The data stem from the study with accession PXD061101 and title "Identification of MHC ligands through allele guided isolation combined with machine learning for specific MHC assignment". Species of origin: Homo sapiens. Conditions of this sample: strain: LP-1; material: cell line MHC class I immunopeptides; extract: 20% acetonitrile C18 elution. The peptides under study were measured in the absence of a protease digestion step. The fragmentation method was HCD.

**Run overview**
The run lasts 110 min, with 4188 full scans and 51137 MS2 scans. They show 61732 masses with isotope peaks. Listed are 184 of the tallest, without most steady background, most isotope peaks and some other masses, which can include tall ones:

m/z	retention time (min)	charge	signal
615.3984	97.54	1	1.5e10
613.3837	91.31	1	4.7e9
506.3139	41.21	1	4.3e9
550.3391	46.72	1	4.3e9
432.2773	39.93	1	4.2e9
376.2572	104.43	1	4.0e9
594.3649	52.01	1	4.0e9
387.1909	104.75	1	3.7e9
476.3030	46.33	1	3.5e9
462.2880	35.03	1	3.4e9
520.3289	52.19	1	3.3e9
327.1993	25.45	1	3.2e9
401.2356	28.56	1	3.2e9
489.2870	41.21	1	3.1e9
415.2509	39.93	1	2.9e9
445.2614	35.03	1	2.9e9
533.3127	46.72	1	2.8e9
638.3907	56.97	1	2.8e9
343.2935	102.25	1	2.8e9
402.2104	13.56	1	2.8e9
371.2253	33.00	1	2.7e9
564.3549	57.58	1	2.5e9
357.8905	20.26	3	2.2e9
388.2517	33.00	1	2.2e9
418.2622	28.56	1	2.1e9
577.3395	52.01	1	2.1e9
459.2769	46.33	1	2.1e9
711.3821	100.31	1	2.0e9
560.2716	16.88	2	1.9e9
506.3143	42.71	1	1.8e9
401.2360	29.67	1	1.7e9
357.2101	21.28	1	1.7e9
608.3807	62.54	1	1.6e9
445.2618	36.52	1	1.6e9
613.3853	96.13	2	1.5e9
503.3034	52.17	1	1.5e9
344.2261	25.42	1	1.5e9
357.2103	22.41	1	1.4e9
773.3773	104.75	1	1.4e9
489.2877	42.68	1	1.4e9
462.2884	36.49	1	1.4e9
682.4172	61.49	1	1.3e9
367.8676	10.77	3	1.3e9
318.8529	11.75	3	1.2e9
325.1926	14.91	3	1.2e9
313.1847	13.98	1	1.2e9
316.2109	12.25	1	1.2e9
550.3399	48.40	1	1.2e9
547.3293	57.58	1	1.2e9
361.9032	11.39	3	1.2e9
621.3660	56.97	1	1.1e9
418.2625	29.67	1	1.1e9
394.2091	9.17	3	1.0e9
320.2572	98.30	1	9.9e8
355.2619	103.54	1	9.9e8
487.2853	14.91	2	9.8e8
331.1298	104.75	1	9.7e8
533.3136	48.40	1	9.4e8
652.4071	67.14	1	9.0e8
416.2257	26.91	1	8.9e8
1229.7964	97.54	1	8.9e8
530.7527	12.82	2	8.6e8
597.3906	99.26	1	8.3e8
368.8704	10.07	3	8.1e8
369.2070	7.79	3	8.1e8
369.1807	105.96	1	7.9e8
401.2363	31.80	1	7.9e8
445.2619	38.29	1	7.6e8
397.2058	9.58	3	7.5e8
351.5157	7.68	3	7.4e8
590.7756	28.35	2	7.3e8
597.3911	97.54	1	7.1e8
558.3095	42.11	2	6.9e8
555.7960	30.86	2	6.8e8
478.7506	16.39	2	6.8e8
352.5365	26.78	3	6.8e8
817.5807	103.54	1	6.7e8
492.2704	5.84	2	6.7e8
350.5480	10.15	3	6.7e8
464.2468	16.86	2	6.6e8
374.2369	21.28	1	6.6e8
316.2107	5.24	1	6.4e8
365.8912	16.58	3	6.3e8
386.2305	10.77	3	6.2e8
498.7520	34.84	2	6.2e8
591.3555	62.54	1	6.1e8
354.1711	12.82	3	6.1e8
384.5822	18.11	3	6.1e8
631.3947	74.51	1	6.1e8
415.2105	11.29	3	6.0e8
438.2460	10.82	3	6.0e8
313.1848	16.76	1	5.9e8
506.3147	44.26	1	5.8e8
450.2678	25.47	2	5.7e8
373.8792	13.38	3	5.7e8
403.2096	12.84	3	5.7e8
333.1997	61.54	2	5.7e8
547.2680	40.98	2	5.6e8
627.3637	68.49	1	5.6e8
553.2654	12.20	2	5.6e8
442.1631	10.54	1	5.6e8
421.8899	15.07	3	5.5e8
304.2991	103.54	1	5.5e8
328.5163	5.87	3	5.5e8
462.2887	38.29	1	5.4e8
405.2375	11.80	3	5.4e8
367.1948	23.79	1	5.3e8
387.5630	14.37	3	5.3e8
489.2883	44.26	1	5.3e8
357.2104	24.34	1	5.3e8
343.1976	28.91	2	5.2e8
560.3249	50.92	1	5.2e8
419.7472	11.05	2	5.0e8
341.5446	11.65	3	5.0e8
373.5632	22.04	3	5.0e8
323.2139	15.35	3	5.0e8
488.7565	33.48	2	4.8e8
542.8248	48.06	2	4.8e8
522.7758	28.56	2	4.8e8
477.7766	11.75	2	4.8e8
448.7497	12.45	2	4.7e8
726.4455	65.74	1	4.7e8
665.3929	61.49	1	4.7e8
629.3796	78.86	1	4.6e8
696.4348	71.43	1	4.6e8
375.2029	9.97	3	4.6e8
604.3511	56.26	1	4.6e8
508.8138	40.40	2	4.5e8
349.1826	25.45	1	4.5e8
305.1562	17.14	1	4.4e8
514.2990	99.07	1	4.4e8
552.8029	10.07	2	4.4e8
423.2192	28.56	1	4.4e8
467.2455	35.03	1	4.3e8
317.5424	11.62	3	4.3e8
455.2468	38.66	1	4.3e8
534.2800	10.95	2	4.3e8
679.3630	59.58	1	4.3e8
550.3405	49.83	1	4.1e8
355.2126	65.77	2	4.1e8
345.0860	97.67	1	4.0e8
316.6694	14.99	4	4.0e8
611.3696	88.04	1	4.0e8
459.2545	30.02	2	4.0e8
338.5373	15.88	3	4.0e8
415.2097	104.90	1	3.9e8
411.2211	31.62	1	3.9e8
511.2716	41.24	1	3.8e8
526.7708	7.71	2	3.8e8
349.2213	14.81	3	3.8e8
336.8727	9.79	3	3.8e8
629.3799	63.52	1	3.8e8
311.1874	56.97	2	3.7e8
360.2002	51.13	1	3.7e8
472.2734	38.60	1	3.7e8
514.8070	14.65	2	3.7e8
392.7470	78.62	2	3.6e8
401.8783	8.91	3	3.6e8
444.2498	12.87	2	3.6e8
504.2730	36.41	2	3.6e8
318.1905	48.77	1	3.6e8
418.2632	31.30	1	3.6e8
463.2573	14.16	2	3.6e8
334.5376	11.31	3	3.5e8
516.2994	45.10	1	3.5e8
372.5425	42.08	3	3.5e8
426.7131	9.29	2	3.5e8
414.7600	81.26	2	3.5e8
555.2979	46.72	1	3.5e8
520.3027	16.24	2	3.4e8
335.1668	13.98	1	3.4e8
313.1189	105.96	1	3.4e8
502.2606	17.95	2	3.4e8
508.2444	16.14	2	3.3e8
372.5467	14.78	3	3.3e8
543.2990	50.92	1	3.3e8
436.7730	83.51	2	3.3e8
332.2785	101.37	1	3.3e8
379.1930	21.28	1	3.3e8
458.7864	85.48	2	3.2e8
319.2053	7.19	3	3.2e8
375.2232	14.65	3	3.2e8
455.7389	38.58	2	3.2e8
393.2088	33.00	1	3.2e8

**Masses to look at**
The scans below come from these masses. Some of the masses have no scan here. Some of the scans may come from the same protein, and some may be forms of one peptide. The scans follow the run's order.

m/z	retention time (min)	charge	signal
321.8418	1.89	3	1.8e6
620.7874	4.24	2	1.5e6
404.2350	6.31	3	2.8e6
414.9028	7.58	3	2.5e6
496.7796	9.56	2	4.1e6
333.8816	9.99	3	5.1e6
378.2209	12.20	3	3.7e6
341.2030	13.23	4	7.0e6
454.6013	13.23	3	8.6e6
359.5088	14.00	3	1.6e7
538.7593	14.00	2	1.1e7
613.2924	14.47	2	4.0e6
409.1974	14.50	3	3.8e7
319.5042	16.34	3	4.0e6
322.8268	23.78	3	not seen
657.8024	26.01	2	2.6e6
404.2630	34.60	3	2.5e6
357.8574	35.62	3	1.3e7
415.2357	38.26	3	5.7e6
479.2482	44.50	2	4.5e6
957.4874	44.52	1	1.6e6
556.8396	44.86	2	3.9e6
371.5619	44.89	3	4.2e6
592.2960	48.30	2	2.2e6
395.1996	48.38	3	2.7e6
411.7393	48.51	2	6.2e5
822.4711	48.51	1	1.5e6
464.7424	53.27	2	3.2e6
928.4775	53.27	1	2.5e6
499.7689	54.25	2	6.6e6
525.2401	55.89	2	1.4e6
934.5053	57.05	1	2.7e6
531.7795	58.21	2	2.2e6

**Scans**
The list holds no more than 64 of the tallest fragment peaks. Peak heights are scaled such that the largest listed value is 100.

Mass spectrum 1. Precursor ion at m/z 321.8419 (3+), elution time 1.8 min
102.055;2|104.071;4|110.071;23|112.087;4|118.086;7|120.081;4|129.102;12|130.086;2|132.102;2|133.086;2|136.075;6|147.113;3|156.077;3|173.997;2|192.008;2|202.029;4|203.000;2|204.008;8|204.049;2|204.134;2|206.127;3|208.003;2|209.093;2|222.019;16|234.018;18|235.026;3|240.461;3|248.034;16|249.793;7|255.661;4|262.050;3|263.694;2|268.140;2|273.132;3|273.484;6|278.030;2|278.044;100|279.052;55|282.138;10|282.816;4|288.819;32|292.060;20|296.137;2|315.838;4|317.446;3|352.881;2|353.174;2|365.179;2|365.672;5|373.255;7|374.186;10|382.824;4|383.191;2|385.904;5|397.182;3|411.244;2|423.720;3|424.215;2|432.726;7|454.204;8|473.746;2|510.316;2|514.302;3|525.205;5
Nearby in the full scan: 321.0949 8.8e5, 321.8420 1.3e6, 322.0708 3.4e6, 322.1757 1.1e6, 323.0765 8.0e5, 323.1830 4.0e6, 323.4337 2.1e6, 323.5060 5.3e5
Top candidate: (pyro)-QRADHRVV
ID confidence: secure
Annotated peaks: 110.071: H immonium; 112.087: R-NH3 immonium; 118.086: y1; 255.661: y4++; 268.140: b2; 296.137: b5++; 315.838: parent-H2O+++; 365.179: b6-H2O++; 365.672: b6-NH3++; 373.255: y3; 374.186: b6++; 423.720: b7++; 454.204: b4; 510.316: y4

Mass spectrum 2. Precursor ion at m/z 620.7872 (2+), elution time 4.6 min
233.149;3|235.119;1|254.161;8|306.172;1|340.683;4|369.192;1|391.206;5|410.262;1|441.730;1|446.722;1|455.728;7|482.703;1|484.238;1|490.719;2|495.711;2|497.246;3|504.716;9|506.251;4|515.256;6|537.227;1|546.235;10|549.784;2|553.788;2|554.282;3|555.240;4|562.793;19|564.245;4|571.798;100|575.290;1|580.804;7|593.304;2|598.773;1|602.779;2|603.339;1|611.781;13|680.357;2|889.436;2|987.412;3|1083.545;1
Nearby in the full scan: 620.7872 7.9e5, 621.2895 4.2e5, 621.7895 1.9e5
Top candidate: none found

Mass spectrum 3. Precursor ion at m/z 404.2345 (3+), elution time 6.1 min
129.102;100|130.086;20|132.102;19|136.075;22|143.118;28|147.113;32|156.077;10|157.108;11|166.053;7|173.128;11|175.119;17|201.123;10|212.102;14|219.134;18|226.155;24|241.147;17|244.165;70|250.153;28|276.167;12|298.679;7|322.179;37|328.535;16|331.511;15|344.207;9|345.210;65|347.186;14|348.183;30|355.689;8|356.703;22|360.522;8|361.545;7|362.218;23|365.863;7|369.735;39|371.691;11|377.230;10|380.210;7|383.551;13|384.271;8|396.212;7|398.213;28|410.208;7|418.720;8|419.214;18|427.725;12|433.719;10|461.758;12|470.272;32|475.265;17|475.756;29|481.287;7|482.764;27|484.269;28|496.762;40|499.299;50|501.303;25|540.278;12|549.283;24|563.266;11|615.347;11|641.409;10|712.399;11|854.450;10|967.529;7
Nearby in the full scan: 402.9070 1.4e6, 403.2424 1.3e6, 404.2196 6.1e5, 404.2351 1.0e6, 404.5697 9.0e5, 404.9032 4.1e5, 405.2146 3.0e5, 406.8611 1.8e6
Top candidate: RVKDPNSGLPK
ID confidence: secure
Annotated peaks: 129.102: y1-H2O; 130.086: y1-NH3; 147.113: y1; 226.155: y2-H2O; 241.147: b4-H2O++; 244.165: y2; 250.153: b4++; 298.679: b5++; 347.186: b6-NH3++; 356.703: y7++; 384.271: b3; 418.720: b8-H2O++; 419.214: b8-NH3++; 427.725: b8++; 475.265: b9-H2O++; 475.756: b9-NH3++; 481.287: b4-H2O; 484.269: b9++; 499.299: b4; 501.303: y5; 615.347: y6; 712.399: y7; 854.450: b8; 967.529: b9

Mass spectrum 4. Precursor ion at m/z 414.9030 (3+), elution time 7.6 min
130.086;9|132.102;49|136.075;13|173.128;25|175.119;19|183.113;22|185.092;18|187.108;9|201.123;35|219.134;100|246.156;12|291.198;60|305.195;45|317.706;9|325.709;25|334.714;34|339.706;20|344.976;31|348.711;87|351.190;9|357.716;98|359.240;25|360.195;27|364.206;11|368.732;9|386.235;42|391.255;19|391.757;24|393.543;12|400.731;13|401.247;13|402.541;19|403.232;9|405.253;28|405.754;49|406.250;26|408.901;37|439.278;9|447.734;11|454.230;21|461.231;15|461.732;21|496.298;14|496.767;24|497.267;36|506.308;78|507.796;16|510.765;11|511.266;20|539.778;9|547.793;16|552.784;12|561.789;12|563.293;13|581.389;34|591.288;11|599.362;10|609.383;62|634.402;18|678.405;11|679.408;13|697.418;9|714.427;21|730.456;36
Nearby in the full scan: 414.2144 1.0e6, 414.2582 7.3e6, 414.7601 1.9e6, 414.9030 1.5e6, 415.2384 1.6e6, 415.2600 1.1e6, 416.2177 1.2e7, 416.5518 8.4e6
Top candidate: EVKDHKFIAR
ID confidence: secure
Annotated peaks: 175.119: y1; 201.123: a2; 246.156: y2; 317.706: y5++; 359.240: y3; 360.195: b6-H2O++; 386.235: y6++; 408.901: parent-H2O+++; 454.230: b4-H2O; 506.308: y4; 507.796: y8++; 591.288: b5-H2O; 634.402: y5

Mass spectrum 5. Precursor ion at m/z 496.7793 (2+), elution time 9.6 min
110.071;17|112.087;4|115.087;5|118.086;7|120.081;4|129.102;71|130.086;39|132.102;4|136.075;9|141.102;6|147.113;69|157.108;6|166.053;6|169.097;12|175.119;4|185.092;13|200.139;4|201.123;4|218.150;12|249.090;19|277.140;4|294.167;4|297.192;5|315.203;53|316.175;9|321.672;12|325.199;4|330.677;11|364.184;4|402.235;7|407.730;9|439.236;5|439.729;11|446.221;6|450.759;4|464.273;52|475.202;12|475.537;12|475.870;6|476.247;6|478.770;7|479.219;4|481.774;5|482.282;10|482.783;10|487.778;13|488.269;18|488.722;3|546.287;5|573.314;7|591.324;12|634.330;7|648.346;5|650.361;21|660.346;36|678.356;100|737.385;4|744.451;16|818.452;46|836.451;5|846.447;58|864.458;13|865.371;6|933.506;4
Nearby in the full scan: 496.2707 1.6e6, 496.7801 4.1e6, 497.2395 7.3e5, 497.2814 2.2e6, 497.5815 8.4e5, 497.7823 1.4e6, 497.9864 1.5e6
Top candidate: RVFSTSPAK
ID confidence: secure
Annotated peaks: 112.087: R-NH3 immonium; 120.081: F immonium; 129.102: y1-H2O; 130.086: y1-NH3; 141.102: internal-PA-CO; 147.113: y1; 169.097: internal-PA; 185.092: internal-SP; 200.139: y2-H2O; 201.123: y2-NH3; 218.150: y2; 297.192: y3-H2O; 315.203: y3; 330.677: b6-H2O++; 402.235: y4; 487.778: parent-H2O++; 488.269: parent-NH3++; 573.314: b5-H2O; 591.324: b5; 650.361: a6; 660.346: b6-H2O; 678.356: b6; 737.385: y7; 818.452: a8; 836.451: y8; 846.447: b8

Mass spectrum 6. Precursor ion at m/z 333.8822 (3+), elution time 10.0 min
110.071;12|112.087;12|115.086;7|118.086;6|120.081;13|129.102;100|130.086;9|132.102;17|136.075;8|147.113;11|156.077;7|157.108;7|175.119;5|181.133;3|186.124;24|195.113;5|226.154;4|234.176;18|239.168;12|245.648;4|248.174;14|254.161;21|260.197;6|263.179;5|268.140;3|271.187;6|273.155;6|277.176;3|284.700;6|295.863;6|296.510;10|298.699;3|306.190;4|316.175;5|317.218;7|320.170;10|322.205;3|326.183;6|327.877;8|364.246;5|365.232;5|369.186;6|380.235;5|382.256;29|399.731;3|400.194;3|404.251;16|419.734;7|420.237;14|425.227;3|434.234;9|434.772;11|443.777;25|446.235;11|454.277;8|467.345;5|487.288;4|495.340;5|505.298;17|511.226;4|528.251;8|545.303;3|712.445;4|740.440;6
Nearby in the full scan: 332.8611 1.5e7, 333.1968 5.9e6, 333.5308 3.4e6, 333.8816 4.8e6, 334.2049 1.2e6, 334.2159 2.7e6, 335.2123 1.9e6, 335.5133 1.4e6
Top candidate: RPKLTSGKL
ID confidence: secure
Annotated peaks: 112.087: R-NH3 immonium; 132.102: y1; 239.168: b4-H2O++; 248.174: b4++; 254.161: b2; 260.197: y2; 273.155: internal-SGK; 298.699: b5++; 317.218: y3; 327.877: parent-H2O+++; 364.246: b3-H2O; 365.232: b3-NH3; 382.256: b3; 404.251: y4; 434.772: b8++; 467.345: a4; 487.288: y5-H2O; 495.340: b4; 505.298: y5; 712.445: a7; 740.440: b7

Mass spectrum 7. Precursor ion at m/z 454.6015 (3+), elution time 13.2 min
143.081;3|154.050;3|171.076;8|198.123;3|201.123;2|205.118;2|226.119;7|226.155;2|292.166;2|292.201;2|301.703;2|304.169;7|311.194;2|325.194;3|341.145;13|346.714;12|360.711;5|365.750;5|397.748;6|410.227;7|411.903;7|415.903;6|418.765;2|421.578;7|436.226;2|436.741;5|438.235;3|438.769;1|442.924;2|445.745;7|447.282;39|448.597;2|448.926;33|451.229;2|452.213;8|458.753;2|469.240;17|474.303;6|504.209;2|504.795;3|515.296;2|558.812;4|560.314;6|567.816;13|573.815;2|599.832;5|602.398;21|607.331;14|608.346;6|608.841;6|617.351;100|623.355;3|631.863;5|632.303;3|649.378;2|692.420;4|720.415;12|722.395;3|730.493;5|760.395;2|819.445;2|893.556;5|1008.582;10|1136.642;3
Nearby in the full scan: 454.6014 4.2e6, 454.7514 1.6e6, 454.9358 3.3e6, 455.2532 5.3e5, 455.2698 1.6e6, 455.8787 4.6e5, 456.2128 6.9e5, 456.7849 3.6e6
Top candidate: KPQDYKKRLSV
ID confidence: secure
Annotated peaks: 201.123: internal-LS; 205.118: y2; 226.119: b4-H2O++; 226.155: b2; 292.166: internal-YK; 301.703: y5++; 341.145: internal-PQD; 365.750: y6++; 411.903: y10+++; 438.769: y7-NH3++; 447.282: y7++; 448.597: parent-H2O+++; 448.926: parent-NH3+++; 451.229: b4-H2O; 452.213: b4-NH3; 469.240: b4; 474.303: y4; 504.209: internal-PQDY; 504.795: y8++; 560.314: y9-NH3++; 602.398: y5; 608.346: y10-H2O++; 608.841: y10-NH3++; 617.351: y10++; 632.303: b5; 730.493: y6; 760.395: b6; 893.556: y7; 1008.582: y8; 1136.642: y9

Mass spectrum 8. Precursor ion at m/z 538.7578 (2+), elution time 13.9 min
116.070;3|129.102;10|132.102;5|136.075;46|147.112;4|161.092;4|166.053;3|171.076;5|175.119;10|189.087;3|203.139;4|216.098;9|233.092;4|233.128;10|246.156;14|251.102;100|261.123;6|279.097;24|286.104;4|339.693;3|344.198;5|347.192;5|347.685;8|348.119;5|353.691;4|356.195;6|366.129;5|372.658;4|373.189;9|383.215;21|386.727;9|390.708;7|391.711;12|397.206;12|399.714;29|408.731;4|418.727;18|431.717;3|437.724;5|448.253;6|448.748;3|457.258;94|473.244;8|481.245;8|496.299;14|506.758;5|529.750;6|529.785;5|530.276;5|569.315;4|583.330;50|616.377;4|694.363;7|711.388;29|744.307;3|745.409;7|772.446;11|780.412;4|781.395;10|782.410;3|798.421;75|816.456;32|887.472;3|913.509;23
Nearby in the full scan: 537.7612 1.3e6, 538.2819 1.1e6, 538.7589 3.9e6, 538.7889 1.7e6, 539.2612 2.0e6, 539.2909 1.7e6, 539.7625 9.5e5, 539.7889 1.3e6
Top candidate: DYSQSLHAR
ID confidence: secure
Annotated peaks: 136.075: Y immonium; 175.119: y1; 216.098: internal-SQ; 246.156: y2; 251.102: a2; 279.097: b2; 347.192: y6-H2O++; 347.685: y6-NH3++; 348.119: b3-H2O; 356.195: y6++; 366.129: b3; 383.215: y3; 390.708: y7-H2O++; 399.714: y7++; 481.245: y8++; 496.299: y4; 529.750: parent-H2O++; 583.330: y5; 694.363: y6-NH3; 711.388: y6; 780.412: y7-H2O; 781.395: y7-NH3; 798.421: y7

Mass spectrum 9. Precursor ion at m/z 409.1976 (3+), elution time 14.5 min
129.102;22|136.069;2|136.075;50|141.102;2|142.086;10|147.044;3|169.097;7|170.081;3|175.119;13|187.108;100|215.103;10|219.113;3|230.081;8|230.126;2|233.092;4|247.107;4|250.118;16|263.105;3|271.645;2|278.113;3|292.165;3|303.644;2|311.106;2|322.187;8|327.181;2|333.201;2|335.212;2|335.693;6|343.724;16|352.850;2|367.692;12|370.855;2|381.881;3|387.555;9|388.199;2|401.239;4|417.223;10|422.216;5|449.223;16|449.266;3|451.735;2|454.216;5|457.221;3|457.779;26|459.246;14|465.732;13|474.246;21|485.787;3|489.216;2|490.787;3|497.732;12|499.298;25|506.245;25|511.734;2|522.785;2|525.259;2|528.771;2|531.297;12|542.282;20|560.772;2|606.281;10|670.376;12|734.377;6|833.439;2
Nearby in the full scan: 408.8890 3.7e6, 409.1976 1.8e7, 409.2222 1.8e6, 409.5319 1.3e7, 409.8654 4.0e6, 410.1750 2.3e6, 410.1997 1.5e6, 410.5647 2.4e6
Top candidate: DVNYKM(ox)HFR
ID confidence: secure
Annotated peaks: 136.075: Y immonium; 175.119: y1; 187.108: a2; 215.103: b2; 230.126: y3++; 250.118: internal-NY-CO; 271.645: y4-CH4SO++; 278.113: internal-NY; 292.165: internal-YK; 303.644: y4++; 322.187: y2; 335.693: y5-CH4SO++; 367.692: y5++; 370.855: y8+++; 417.223: y6-CH4SO++; 449.223: y6++; 459.246: y3; 474.246: y7-CH4SO++; 497.732: y7-NH3++; 506.245: y7++; 542.282: y4-CH4SO; 606.281: y4; 670.376: y5-CH4SO; 734.377: y5; 833.439: y6-CH4SO

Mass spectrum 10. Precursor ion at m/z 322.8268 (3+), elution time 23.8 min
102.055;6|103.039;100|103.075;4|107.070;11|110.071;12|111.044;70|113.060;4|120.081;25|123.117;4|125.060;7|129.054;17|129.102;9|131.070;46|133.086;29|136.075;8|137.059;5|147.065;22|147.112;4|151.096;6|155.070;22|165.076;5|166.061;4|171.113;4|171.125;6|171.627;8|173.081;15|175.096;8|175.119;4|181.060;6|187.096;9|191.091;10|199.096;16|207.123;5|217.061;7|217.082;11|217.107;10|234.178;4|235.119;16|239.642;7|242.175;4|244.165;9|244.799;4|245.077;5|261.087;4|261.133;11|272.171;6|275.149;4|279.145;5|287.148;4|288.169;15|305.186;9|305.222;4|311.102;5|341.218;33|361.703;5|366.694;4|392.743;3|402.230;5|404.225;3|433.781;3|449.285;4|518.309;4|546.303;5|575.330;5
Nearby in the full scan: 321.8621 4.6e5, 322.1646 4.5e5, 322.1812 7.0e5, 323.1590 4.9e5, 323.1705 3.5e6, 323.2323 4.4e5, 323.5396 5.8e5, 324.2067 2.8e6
Top candidate: DEFPHPPK
ID confidence: secure
Annotated peaks: 102.055: E immonium; 110.071: H immonium; 120.081: F immonium; 129.102: y1-H2O; 147.112: y1; 171.113: y3++; 217.082: a2; 239.642: y4++; 244.165: y2; 245.077: b2; 288.169: y5++; 341.218: y3; 361.703: y6++; 575.330: y5

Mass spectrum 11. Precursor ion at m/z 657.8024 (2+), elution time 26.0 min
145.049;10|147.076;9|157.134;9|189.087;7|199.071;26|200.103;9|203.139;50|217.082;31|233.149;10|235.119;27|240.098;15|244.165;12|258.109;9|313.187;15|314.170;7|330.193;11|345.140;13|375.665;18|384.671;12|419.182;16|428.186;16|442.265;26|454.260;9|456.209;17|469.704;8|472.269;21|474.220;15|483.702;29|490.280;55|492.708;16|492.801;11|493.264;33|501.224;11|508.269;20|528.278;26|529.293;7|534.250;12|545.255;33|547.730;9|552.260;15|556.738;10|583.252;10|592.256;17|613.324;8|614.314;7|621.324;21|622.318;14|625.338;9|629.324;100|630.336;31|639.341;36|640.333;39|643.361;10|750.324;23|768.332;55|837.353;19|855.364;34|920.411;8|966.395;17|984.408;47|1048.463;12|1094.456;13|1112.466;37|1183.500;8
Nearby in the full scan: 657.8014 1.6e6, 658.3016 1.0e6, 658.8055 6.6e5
Top candidate: HPLGM(ox)SESEQAL
ID confidence: probable
Annotated peaks: 189.087: internal-SE-CO; 199.071: internal-SE-H2O; 200.103: internal-QA; 203.139: y2; 217.082: internal-SE; 235.119: b2; 240.098: internal-EQ-H2O; 258.109: internal-EQ; 313.187: y3-H2O; 314.170: y3-NH3; 330.193: b3-H2O; 345.140: internal-SEQ; 375.665: b7-H2O++; 384.671: b7++; 419.182: b8-H2O++; 428.186: b8++; 483.702: b9-H2O++; 492.708: b9++; 534.250: b5-H2O; 547.730: b10-H2O++; 552.260: b5; 556.738: b10++; 583.252: b11-H2O++; 592.256: b11++; 750.324: b7-H2O; 768.332: b7; 837.353: b8-H2O; 855.364: b8; 920.411: b9-CH4SO; 966.395: b9-H2O; 984.408: b9; 1048.463: b10-CH4SO; 1094.456: b10-H2O; 1112.466: b10; 1183.500: b11

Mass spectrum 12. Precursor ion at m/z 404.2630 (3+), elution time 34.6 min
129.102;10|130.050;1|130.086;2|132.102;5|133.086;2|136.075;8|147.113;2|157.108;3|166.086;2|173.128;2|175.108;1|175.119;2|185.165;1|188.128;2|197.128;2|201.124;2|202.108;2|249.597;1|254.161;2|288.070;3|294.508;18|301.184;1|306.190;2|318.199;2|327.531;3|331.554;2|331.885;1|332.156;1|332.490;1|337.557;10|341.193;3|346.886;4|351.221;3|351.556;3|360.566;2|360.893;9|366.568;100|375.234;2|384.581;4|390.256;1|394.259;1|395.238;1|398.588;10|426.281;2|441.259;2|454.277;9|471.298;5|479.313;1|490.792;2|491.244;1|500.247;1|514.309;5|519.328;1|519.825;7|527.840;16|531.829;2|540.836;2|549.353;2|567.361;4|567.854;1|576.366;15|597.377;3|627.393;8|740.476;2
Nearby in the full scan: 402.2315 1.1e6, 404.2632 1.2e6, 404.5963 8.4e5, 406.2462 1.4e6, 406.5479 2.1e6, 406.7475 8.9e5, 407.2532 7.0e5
Top candidate: RPSLLLRRSL
ID confidence: secure
Annotated peaks: 132.102: y1; 201.124: y2-H2O; 254.161: b2; 341.193: b3; 375.234: y3; 398.588: parent-NH3+++; 426.281: a4; 454.277: b4; 479.313: y8++; 514.309: y4-NH3; 519.328: y9-NH3++; 527.840: y9++; 531.829: b9-NH3++; 549.353: b5-H2O; 567.361: b5; 627.393: y5-NH3; 740.476: y6-NH3

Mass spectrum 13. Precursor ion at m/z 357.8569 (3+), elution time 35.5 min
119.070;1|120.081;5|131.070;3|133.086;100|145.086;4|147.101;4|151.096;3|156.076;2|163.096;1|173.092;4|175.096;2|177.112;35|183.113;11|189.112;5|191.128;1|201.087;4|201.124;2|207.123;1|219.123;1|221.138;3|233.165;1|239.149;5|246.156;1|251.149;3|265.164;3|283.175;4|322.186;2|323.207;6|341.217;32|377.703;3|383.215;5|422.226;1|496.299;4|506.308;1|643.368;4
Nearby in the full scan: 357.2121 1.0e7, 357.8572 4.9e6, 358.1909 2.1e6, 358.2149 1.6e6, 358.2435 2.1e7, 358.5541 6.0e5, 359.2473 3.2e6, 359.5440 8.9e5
Top candidate: EVAEFLARH
ID confidence: probable
Annotated peaks: 120.081: F immonium; 156.076: y1; 201.124: a2; 322.186: y5++; 377.703: y6-H2O++; 383.215: y3; 422.226: y7++; 496.299: y4; 643.368: y5

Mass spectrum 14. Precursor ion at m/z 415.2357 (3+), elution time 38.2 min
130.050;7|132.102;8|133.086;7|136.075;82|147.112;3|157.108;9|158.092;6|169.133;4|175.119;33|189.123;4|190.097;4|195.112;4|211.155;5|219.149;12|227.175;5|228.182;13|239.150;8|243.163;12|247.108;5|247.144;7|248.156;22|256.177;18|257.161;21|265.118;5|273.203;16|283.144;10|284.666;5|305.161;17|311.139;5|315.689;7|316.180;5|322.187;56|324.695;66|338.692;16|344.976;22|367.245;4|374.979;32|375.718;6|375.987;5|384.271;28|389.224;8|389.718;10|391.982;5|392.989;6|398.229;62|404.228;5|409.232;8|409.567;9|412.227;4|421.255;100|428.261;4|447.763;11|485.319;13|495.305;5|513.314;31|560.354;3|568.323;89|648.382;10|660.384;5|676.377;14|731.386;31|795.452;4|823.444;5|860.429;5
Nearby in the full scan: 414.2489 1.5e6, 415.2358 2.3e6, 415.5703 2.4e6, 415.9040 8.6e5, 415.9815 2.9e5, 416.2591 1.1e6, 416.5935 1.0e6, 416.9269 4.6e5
Top candidate: RVKEYFVFR
ID confidence: secure
Annotated peaks: 136.075: Y immonium; 157.108: y1-H2O; 158.092: y1-NH3; 175.119: y1; 219.149: internal-FV-CO; 228.182: a2; 239.150: b2-NH3; 247.144: internal-FV; 248.156: b4-H2O++; 256.177: b2; 257.161: b4++; 283.144: internal-YF-CO; 284.666: y4++; 305.161: y2-NH3; 311.139: internal-YF; 322.187: y2; 338.692: b5++; 367.245: b3-NH3; 384.271: b3; 404.228: y3-NH3; 409.232: parent-H2O+++; 409.567: parent-H2O+++ isotope; 412.227: b6++; 421.255: y3; 485.319: a4; 495.305: b4-H2O; 513.314: b4; 568.323: y4; 648.382: a5; 676.377: b5; 731.386: y5; 795.452: a6; 823.444: b6; 860.429: y6

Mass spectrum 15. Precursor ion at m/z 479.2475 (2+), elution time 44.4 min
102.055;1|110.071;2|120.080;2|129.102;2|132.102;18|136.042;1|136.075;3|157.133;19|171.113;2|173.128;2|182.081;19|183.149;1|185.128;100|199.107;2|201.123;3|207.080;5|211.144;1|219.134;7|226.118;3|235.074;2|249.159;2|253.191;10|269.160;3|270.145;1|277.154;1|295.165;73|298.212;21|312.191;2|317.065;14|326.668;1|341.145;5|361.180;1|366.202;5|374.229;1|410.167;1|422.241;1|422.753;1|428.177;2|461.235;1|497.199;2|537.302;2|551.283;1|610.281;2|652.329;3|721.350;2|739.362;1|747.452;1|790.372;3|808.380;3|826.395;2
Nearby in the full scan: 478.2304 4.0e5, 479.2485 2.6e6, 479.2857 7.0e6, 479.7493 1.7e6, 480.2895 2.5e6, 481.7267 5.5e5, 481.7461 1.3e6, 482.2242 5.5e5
Top candidate: TPLPQDSSL
ID confidence: probable
Annotated peaks: 132.102: y1; 171.113: a2; 199.107: b2; 201.123: y2-H2O; 219.134: y2; 312.191: b3; 537.302: b5; 652.329: b6; 721.350: b7-H2O; 739.362: b7; 808.380: b8-H2O; 826.395: b8

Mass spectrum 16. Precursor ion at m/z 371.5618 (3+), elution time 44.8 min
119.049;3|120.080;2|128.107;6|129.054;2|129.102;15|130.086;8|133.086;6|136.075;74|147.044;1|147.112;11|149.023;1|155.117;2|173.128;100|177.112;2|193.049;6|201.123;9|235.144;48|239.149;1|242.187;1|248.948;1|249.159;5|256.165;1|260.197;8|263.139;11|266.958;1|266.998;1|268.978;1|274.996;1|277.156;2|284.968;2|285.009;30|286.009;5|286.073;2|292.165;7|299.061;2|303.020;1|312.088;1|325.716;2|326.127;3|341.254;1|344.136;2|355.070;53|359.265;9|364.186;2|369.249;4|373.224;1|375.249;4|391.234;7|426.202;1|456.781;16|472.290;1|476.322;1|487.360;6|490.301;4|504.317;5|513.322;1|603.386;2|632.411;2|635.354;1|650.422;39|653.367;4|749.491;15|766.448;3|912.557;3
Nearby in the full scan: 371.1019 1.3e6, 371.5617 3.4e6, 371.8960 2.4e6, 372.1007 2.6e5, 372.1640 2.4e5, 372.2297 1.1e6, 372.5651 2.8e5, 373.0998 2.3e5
Top candidate: SIYVYKVLK
ID confidence: secure
Annotated peaks: 129.102: y1-H2O; 130.086: y1-NH3; 136.075: Y immonium; 147.112: y1; 173.128: a2; 201.123: b2; 235.144: internal-YV-CO; 242.187: y2-H2O; 249.159: internal-IY-CO; 260.197: y2; 263.139: internal-YV; 277.156: internal-IY; 292.165: internal-YK; 325.716: y5++; 341.254: y3-H2O; 359.265: y3; 364.186: b3; 375.249: y6++; 391.234: internal-VYK; 426.202: internal-YVY; 456.781: y7++; 487.360: y4; 490.301: internal-VYKV; 504.317: internal-YKVL; 513.322: y8++; 650.422: y5; 749.491: y6; 912.557: y7

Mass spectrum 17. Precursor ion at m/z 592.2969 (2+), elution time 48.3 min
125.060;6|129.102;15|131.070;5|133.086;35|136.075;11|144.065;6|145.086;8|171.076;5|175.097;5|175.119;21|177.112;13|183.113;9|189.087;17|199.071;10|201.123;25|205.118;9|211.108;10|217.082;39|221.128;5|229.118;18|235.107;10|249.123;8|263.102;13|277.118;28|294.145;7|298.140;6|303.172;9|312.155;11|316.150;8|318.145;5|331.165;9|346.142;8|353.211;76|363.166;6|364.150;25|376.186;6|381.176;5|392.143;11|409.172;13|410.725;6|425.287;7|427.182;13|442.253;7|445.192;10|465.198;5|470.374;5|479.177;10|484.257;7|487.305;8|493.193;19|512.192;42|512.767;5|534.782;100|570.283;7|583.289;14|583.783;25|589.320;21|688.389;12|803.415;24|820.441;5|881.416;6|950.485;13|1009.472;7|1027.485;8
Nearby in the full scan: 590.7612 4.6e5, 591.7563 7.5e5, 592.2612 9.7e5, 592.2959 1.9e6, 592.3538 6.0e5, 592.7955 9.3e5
Top candidate: DTFDVFRQR
ID confidence: secure
Annotated peaks: 175.119: y1; 189.087: a2; 199.071: b2-H2O; 217.082: b2; 221.128: internal-TF-CO; 235.107: internal-FD-CO; 249.123: internal-TF; 263.102: internal-FD; 346.142: b3-H2O; 353.211: y5++; 364.150: b3; 410.725: y6++; 442.253: y3-NH3; 479.177: b4; 484.257: y7++; 534.782: y8++; 583.289: parent-H2O++; 583.783: parent-NH3++; 589.320: y4-NH3; 688.389: y5-NH3; 803.415: y6-NH3; 820.441: y6; 881.416: b7; 950.485: y7-NH3; 1009.472: b8

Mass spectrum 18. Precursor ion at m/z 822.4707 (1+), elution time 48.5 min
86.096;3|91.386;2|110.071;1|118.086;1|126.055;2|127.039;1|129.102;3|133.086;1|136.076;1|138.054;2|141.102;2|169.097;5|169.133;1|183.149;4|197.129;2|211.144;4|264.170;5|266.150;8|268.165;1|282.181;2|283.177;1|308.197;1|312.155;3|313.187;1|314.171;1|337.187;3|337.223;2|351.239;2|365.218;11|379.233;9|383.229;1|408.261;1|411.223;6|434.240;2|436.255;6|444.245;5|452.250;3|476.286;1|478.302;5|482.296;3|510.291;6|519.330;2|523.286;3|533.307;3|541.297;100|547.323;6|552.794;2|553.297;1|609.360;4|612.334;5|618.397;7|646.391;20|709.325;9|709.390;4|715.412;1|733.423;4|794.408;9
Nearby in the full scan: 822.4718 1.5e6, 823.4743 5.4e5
Top candidate: LPAPPAVSA
ID confidence: secure
Annotated peaks: 86.096: L/I immonium; 141.102: internal-PA-CO; 169.097: internal-PA; 183.149: a2; 211.144: b2; 266.150: internal-PAP; 268.165: internal-PAV; 282.181: b3; 337.187: internal-APPA; 351.239: a4; 365.218: internal-PPAV; 379.233: b4; 434.240: internal-PAPPA; 444.245: y5; 452.250: internal-PPAVS; 476.286: b5; 519.330: a6; 523.286: y6-H2O; 533.307: internal-PAPPAV; 541.297: y6; 547.323: b6; 612.334: y7; 618.397: a7; 646.391: b7; 709.390: y8; 715.412: b8-H2O; 733.423: b8

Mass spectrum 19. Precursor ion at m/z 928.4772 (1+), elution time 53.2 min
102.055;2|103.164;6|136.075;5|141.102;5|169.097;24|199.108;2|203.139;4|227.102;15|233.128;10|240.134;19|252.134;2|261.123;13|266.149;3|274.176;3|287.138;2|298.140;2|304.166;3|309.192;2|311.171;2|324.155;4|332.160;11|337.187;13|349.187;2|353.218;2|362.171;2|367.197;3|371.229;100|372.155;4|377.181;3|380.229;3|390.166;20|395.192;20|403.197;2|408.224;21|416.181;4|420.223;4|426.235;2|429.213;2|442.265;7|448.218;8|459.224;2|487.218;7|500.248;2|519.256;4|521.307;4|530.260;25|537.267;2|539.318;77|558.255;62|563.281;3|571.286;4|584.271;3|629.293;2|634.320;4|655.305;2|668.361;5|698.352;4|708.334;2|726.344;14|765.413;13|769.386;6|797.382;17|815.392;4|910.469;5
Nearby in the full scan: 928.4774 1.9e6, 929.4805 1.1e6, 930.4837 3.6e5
Top candidate: YPEPAPAAL
ID confidence: secure
Annotated peaks: 102.055: E immonium; 136.075: Y immonium; 141.102: internal-PA-CO; 169.097: internal-PA; 199.108: internal-PE-CO; 203.139: y2; 227.102: internal-PE; 233.128: a2; 240.134: internal-APA; 261.123: b2; 266.149: internal-PAP; 274.176: y3; 298.140: internal-EPA; 311.171: internal-APAA; 324.155: internal-PEP; 337.187: internal-PAPA; 353.218: y4-H2O; 362.171: a3; 371.229: y4; 390.166: b3; 395.192: internal-PEPA; 408.224: internal-PAPAA; 442.265: y5; 459.224: a4; 487.218: b4; 530.260: a5; 539.318: y6; 558.255: b5; 563.281: internal-PEPAPA; 655.305: b6; 668.361: y7; 698.352: a7; 708.334: b7-H2O; 726.344: b7; 765.413: y8; 769.386: a8; 797.382: b8; 910.469: parent-H2O

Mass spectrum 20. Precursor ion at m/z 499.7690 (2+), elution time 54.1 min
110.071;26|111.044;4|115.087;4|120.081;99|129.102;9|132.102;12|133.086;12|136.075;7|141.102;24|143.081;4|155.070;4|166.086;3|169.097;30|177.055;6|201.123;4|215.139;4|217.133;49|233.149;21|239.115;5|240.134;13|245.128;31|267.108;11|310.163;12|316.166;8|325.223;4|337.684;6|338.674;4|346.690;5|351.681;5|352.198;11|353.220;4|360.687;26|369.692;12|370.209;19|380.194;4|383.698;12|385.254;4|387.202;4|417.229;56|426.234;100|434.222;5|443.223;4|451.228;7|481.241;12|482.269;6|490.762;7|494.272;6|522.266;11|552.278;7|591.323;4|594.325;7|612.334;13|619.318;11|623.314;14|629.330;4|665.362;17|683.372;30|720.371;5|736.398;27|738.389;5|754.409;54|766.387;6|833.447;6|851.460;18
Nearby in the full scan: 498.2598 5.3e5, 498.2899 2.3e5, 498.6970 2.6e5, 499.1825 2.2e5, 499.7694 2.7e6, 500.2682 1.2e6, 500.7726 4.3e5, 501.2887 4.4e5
Top candidate: FPAAIEHTI
ID confidence: secure
Annotated peaks: 110.071: H immonium; 115.087: internal-AA-CO; 120.081: F immonium; 132.102: y1; 141.102: internal-PA-CO; 143.081: internal-AA; 169.097: internal-PA; 215.139: y2-H2O; 217.133: a2; 233.149: y2; 239.115: internal-HT; 240.134: internal-PAA; 245.128: b2; 267.108: internal-EH; 316.166: b3; 352.198: y3-H2O; 353.220: internal-PAAI; 370.209: y3; 380.194: internal-IEH; 383.698: b7++; 387.202: b4; 417.229: y8-H2O++; 426.234: y8++; 434.222: b8++; 451.228: internal-AIEH; 481.241: y4-H2O; 490.762: parent-H2O++; 594.325: y5-H2O; 612.334: y5; 619.318: internal-PAAIEH; 629.330: b6; 665.362: y6-H2O; 683.372: y6; 736.398: y7-H2O; 738.389: a7; 754.409: y7; 766.387: b7; 833.447: y8-H2O; 851.460: y8

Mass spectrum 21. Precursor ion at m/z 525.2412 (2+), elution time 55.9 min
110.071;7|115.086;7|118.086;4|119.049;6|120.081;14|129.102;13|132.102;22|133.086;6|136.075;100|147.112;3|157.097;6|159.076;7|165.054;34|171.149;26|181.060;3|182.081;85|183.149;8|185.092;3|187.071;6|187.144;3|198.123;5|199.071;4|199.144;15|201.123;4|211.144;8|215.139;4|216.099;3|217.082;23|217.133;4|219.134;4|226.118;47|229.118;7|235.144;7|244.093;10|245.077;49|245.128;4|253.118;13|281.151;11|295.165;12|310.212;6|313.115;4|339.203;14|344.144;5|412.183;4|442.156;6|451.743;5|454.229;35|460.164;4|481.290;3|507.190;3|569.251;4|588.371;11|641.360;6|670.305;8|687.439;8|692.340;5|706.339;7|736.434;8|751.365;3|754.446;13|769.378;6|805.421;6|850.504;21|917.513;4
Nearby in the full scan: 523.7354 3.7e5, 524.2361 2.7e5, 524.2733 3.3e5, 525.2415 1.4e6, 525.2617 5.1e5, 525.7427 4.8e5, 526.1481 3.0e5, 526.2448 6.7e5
Top candidate: DEVPQIDAY
ID confidence: secure
Annotated peaks: 136.075: Y immonium; 182.081: y1; 217.082: a2; 245.077: b2; 253.118: y2; 339.203: internal-PQI; 344.144: b3; 454.229: internal-EVPQ; 569.251: b5; 706.339: y6

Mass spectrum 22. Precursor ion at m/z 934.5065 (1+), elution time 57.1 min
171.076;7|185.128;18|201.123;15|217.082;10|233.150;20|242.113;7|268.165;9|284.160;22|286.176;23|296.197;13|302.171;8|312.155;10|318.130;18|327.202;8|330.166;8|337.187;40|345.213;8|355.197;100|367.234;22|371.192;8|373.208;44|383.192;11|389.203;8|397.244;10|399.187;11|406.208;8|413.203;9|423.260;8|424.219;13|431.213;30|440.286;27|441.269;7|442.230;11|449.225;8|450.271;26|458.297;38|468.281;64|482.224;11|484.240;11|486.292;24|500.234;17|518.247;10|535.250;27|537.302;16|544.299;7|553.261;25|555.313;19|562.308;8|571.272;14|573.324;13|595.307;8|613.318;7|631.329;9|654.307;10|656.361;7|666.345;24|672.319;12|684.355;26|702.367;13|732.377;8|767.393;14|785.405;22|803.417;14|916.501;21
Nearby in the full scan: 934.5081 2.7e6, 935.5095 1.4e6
Top candidate: LATSISETL
ID confidence: secure
Annotated peaks: 185.128: b2; 201.123: internal-SI; 217.082: internal-SE; 233.150: y2; 284.160: internal-TSI-H2O; 286.176: b3; 302.171: internal-TSI; 312.155: internal-ISE-H2O; 318.130: internal-SET; 330.166: internal-ISE; 345.213: a4; 355.197: b4-H2O; 373.208: b4; 389.203: internal-TSIS; 431.213: y4-H2O; 449.225: y4; 458.297: a5; 468.281: b5-H2O; 486.292: b5; 544.299: y5-H2O; 555.313: b6-H2O; 562.308: y5; 573.324: b6; 631.329: y6-H2O; 684.355: b7-H2O; 702.367: b7; 732.377: y7-H2O; 785.405: b8-H2O; 803.417: b8; 916.501: parent-H2O

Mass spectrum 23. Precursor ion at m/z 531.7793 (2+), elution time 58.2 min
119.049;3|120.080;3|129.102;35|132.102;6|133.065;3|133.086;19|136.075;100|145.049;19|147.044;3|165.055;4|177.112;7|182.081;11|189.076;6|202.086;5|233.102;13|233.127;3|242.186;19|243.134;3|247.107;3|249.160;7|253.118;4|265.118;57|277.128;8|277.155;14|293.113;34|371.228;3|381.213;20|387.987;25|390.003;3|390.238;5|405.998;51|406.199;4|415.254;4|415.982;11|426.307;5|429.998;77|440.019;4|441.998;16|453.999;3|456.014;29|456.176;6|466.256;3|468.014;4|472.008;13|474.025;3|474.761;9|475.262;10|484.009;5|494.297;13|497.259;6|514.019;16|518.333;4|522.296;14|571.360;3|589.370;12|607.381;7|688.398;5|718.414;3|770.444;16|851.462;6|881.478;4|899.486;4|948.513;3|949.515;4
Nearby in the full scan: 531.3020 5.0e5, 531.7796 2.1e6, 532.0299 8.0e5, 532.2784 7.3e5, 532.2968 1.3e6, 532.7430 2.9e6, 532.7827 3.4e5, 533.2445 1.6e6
Top candidate: YEYLLKAY
ID confidence: secure
Annotated peaks: 136.075: Y immonium; 182.081: y1; 253.118: y2; 265.118: a2; 293.113: b2; 381.213: y3; 390.238: internal-YLL; 406.199: internal-EYL; 426.307: internal-LLKA; 456.176: b3; 494.297: y4; 518.333: internal-YLLK; 607.381: y5; 770.444: y6; 881.478: b7; 899.486: y7

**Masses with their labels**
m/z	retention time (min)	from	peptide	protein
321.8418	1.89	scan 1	(pyro)-QRADHRVV	SUGP2
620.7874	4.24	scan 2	no label	-
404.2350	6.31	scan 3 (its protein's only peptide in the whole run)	RVKDPNSGLPK	DBNL (rests on one peptide)
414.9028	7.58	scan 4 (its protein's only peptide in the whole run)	EVKDHKFIAR	PRKCA (rests on one peptide)
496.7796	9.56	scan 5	RVFSTSPAK	CIB1
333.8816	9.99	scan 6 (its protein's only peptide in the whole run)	RPKLTSGKL	FCHO2 (rests on one peptide)
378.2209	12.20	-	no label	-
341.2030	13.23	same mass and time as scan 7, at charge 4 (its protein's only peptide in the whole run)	KPQDYKKRLSV	CTNNB1 (rests on one peptide)
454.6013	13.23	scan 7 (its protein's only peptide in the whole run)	KPQDYKKRLSV	CTNNB1 (rests on one peptide)
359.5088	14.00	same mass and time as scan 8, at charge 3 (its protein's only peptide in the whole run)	DYSQSLHAR	OSER1 (rests on one peptide)
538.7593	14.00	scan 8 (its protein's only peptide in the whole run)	DYSQSLHAR	OSER1 (rests on one peptide)
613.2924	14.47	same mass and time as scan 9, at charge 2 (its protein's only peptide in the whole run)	DVNYKM(ox)HFR	PTDSS1 (rests on one peptide)
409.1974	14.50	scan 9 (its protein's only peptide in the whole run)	DVNYKM(ox)HFR	PTDSS1 (rests on one peptide)
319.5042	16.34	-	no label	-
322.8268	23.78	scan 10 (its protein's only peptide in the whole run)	DEFPHPPK	GEMIN4 (rests on one peptide)
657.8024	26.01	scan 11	HPLGM(ox)SESEQAL	METAP1
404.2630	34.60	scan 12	RPSLLLRRSL	GARS1
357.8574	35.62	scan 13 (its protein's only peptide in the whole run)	EVAEFLARH	APOBEC3F (or a close relative) (rests on one peptide)
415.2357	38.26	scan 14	RVKEYFVFR	TPRG1L
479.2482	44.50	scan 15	TPLPQDSSL	PCIF1
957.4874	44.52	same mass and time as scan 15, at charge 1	TPLPQDSSL	PCIF1
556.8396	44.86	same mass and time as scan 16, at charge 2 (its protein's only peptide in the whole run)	SIYVYKVLK	H2BC11 (or a close relative) (rests on one peptide)
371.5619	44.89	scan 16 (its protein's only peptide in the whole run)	SIYVYKVLK	H2BC11 (or a close relative) (rests on one peptide)
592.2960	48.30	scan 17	DTFDVFRQR	SUGP2
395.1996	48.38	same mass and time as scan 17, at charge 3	DTFDVFRQR	SUGP2
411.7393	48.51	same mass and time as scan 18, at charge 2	LPAPPAVSA	RANBP9
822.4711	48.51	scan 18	LPAPPAVSA	RANBP9
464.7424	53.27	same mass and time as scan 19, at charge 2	YPEPAPAAL	IRF2BP1
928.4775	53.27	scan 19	YPEPAPAAL	IRF2BP1
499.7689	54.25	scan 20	FPAAIEHTI	UBA6
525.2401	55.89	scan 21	DEVPQIDAY	CKAP5
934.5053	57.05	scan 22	LATSISETL	UBA6
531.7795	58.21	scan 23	YEYLLKAY	EDEM3

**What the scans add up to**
- Scans 1 and 17: 2 peptides of SURP and G-patch domain-containing protein 2 (SUGP2, Q8IX01). These scans cover residues 580-587 and 1062-1070 of its 1082 residues.
- Scans 20 and 22: 2 peptides of Ubiquitin-like modifier-activating enzyme 6 (UBA6, A0AVT1). These scans cover residues 357-365 and 630-638 of its 1052 residues.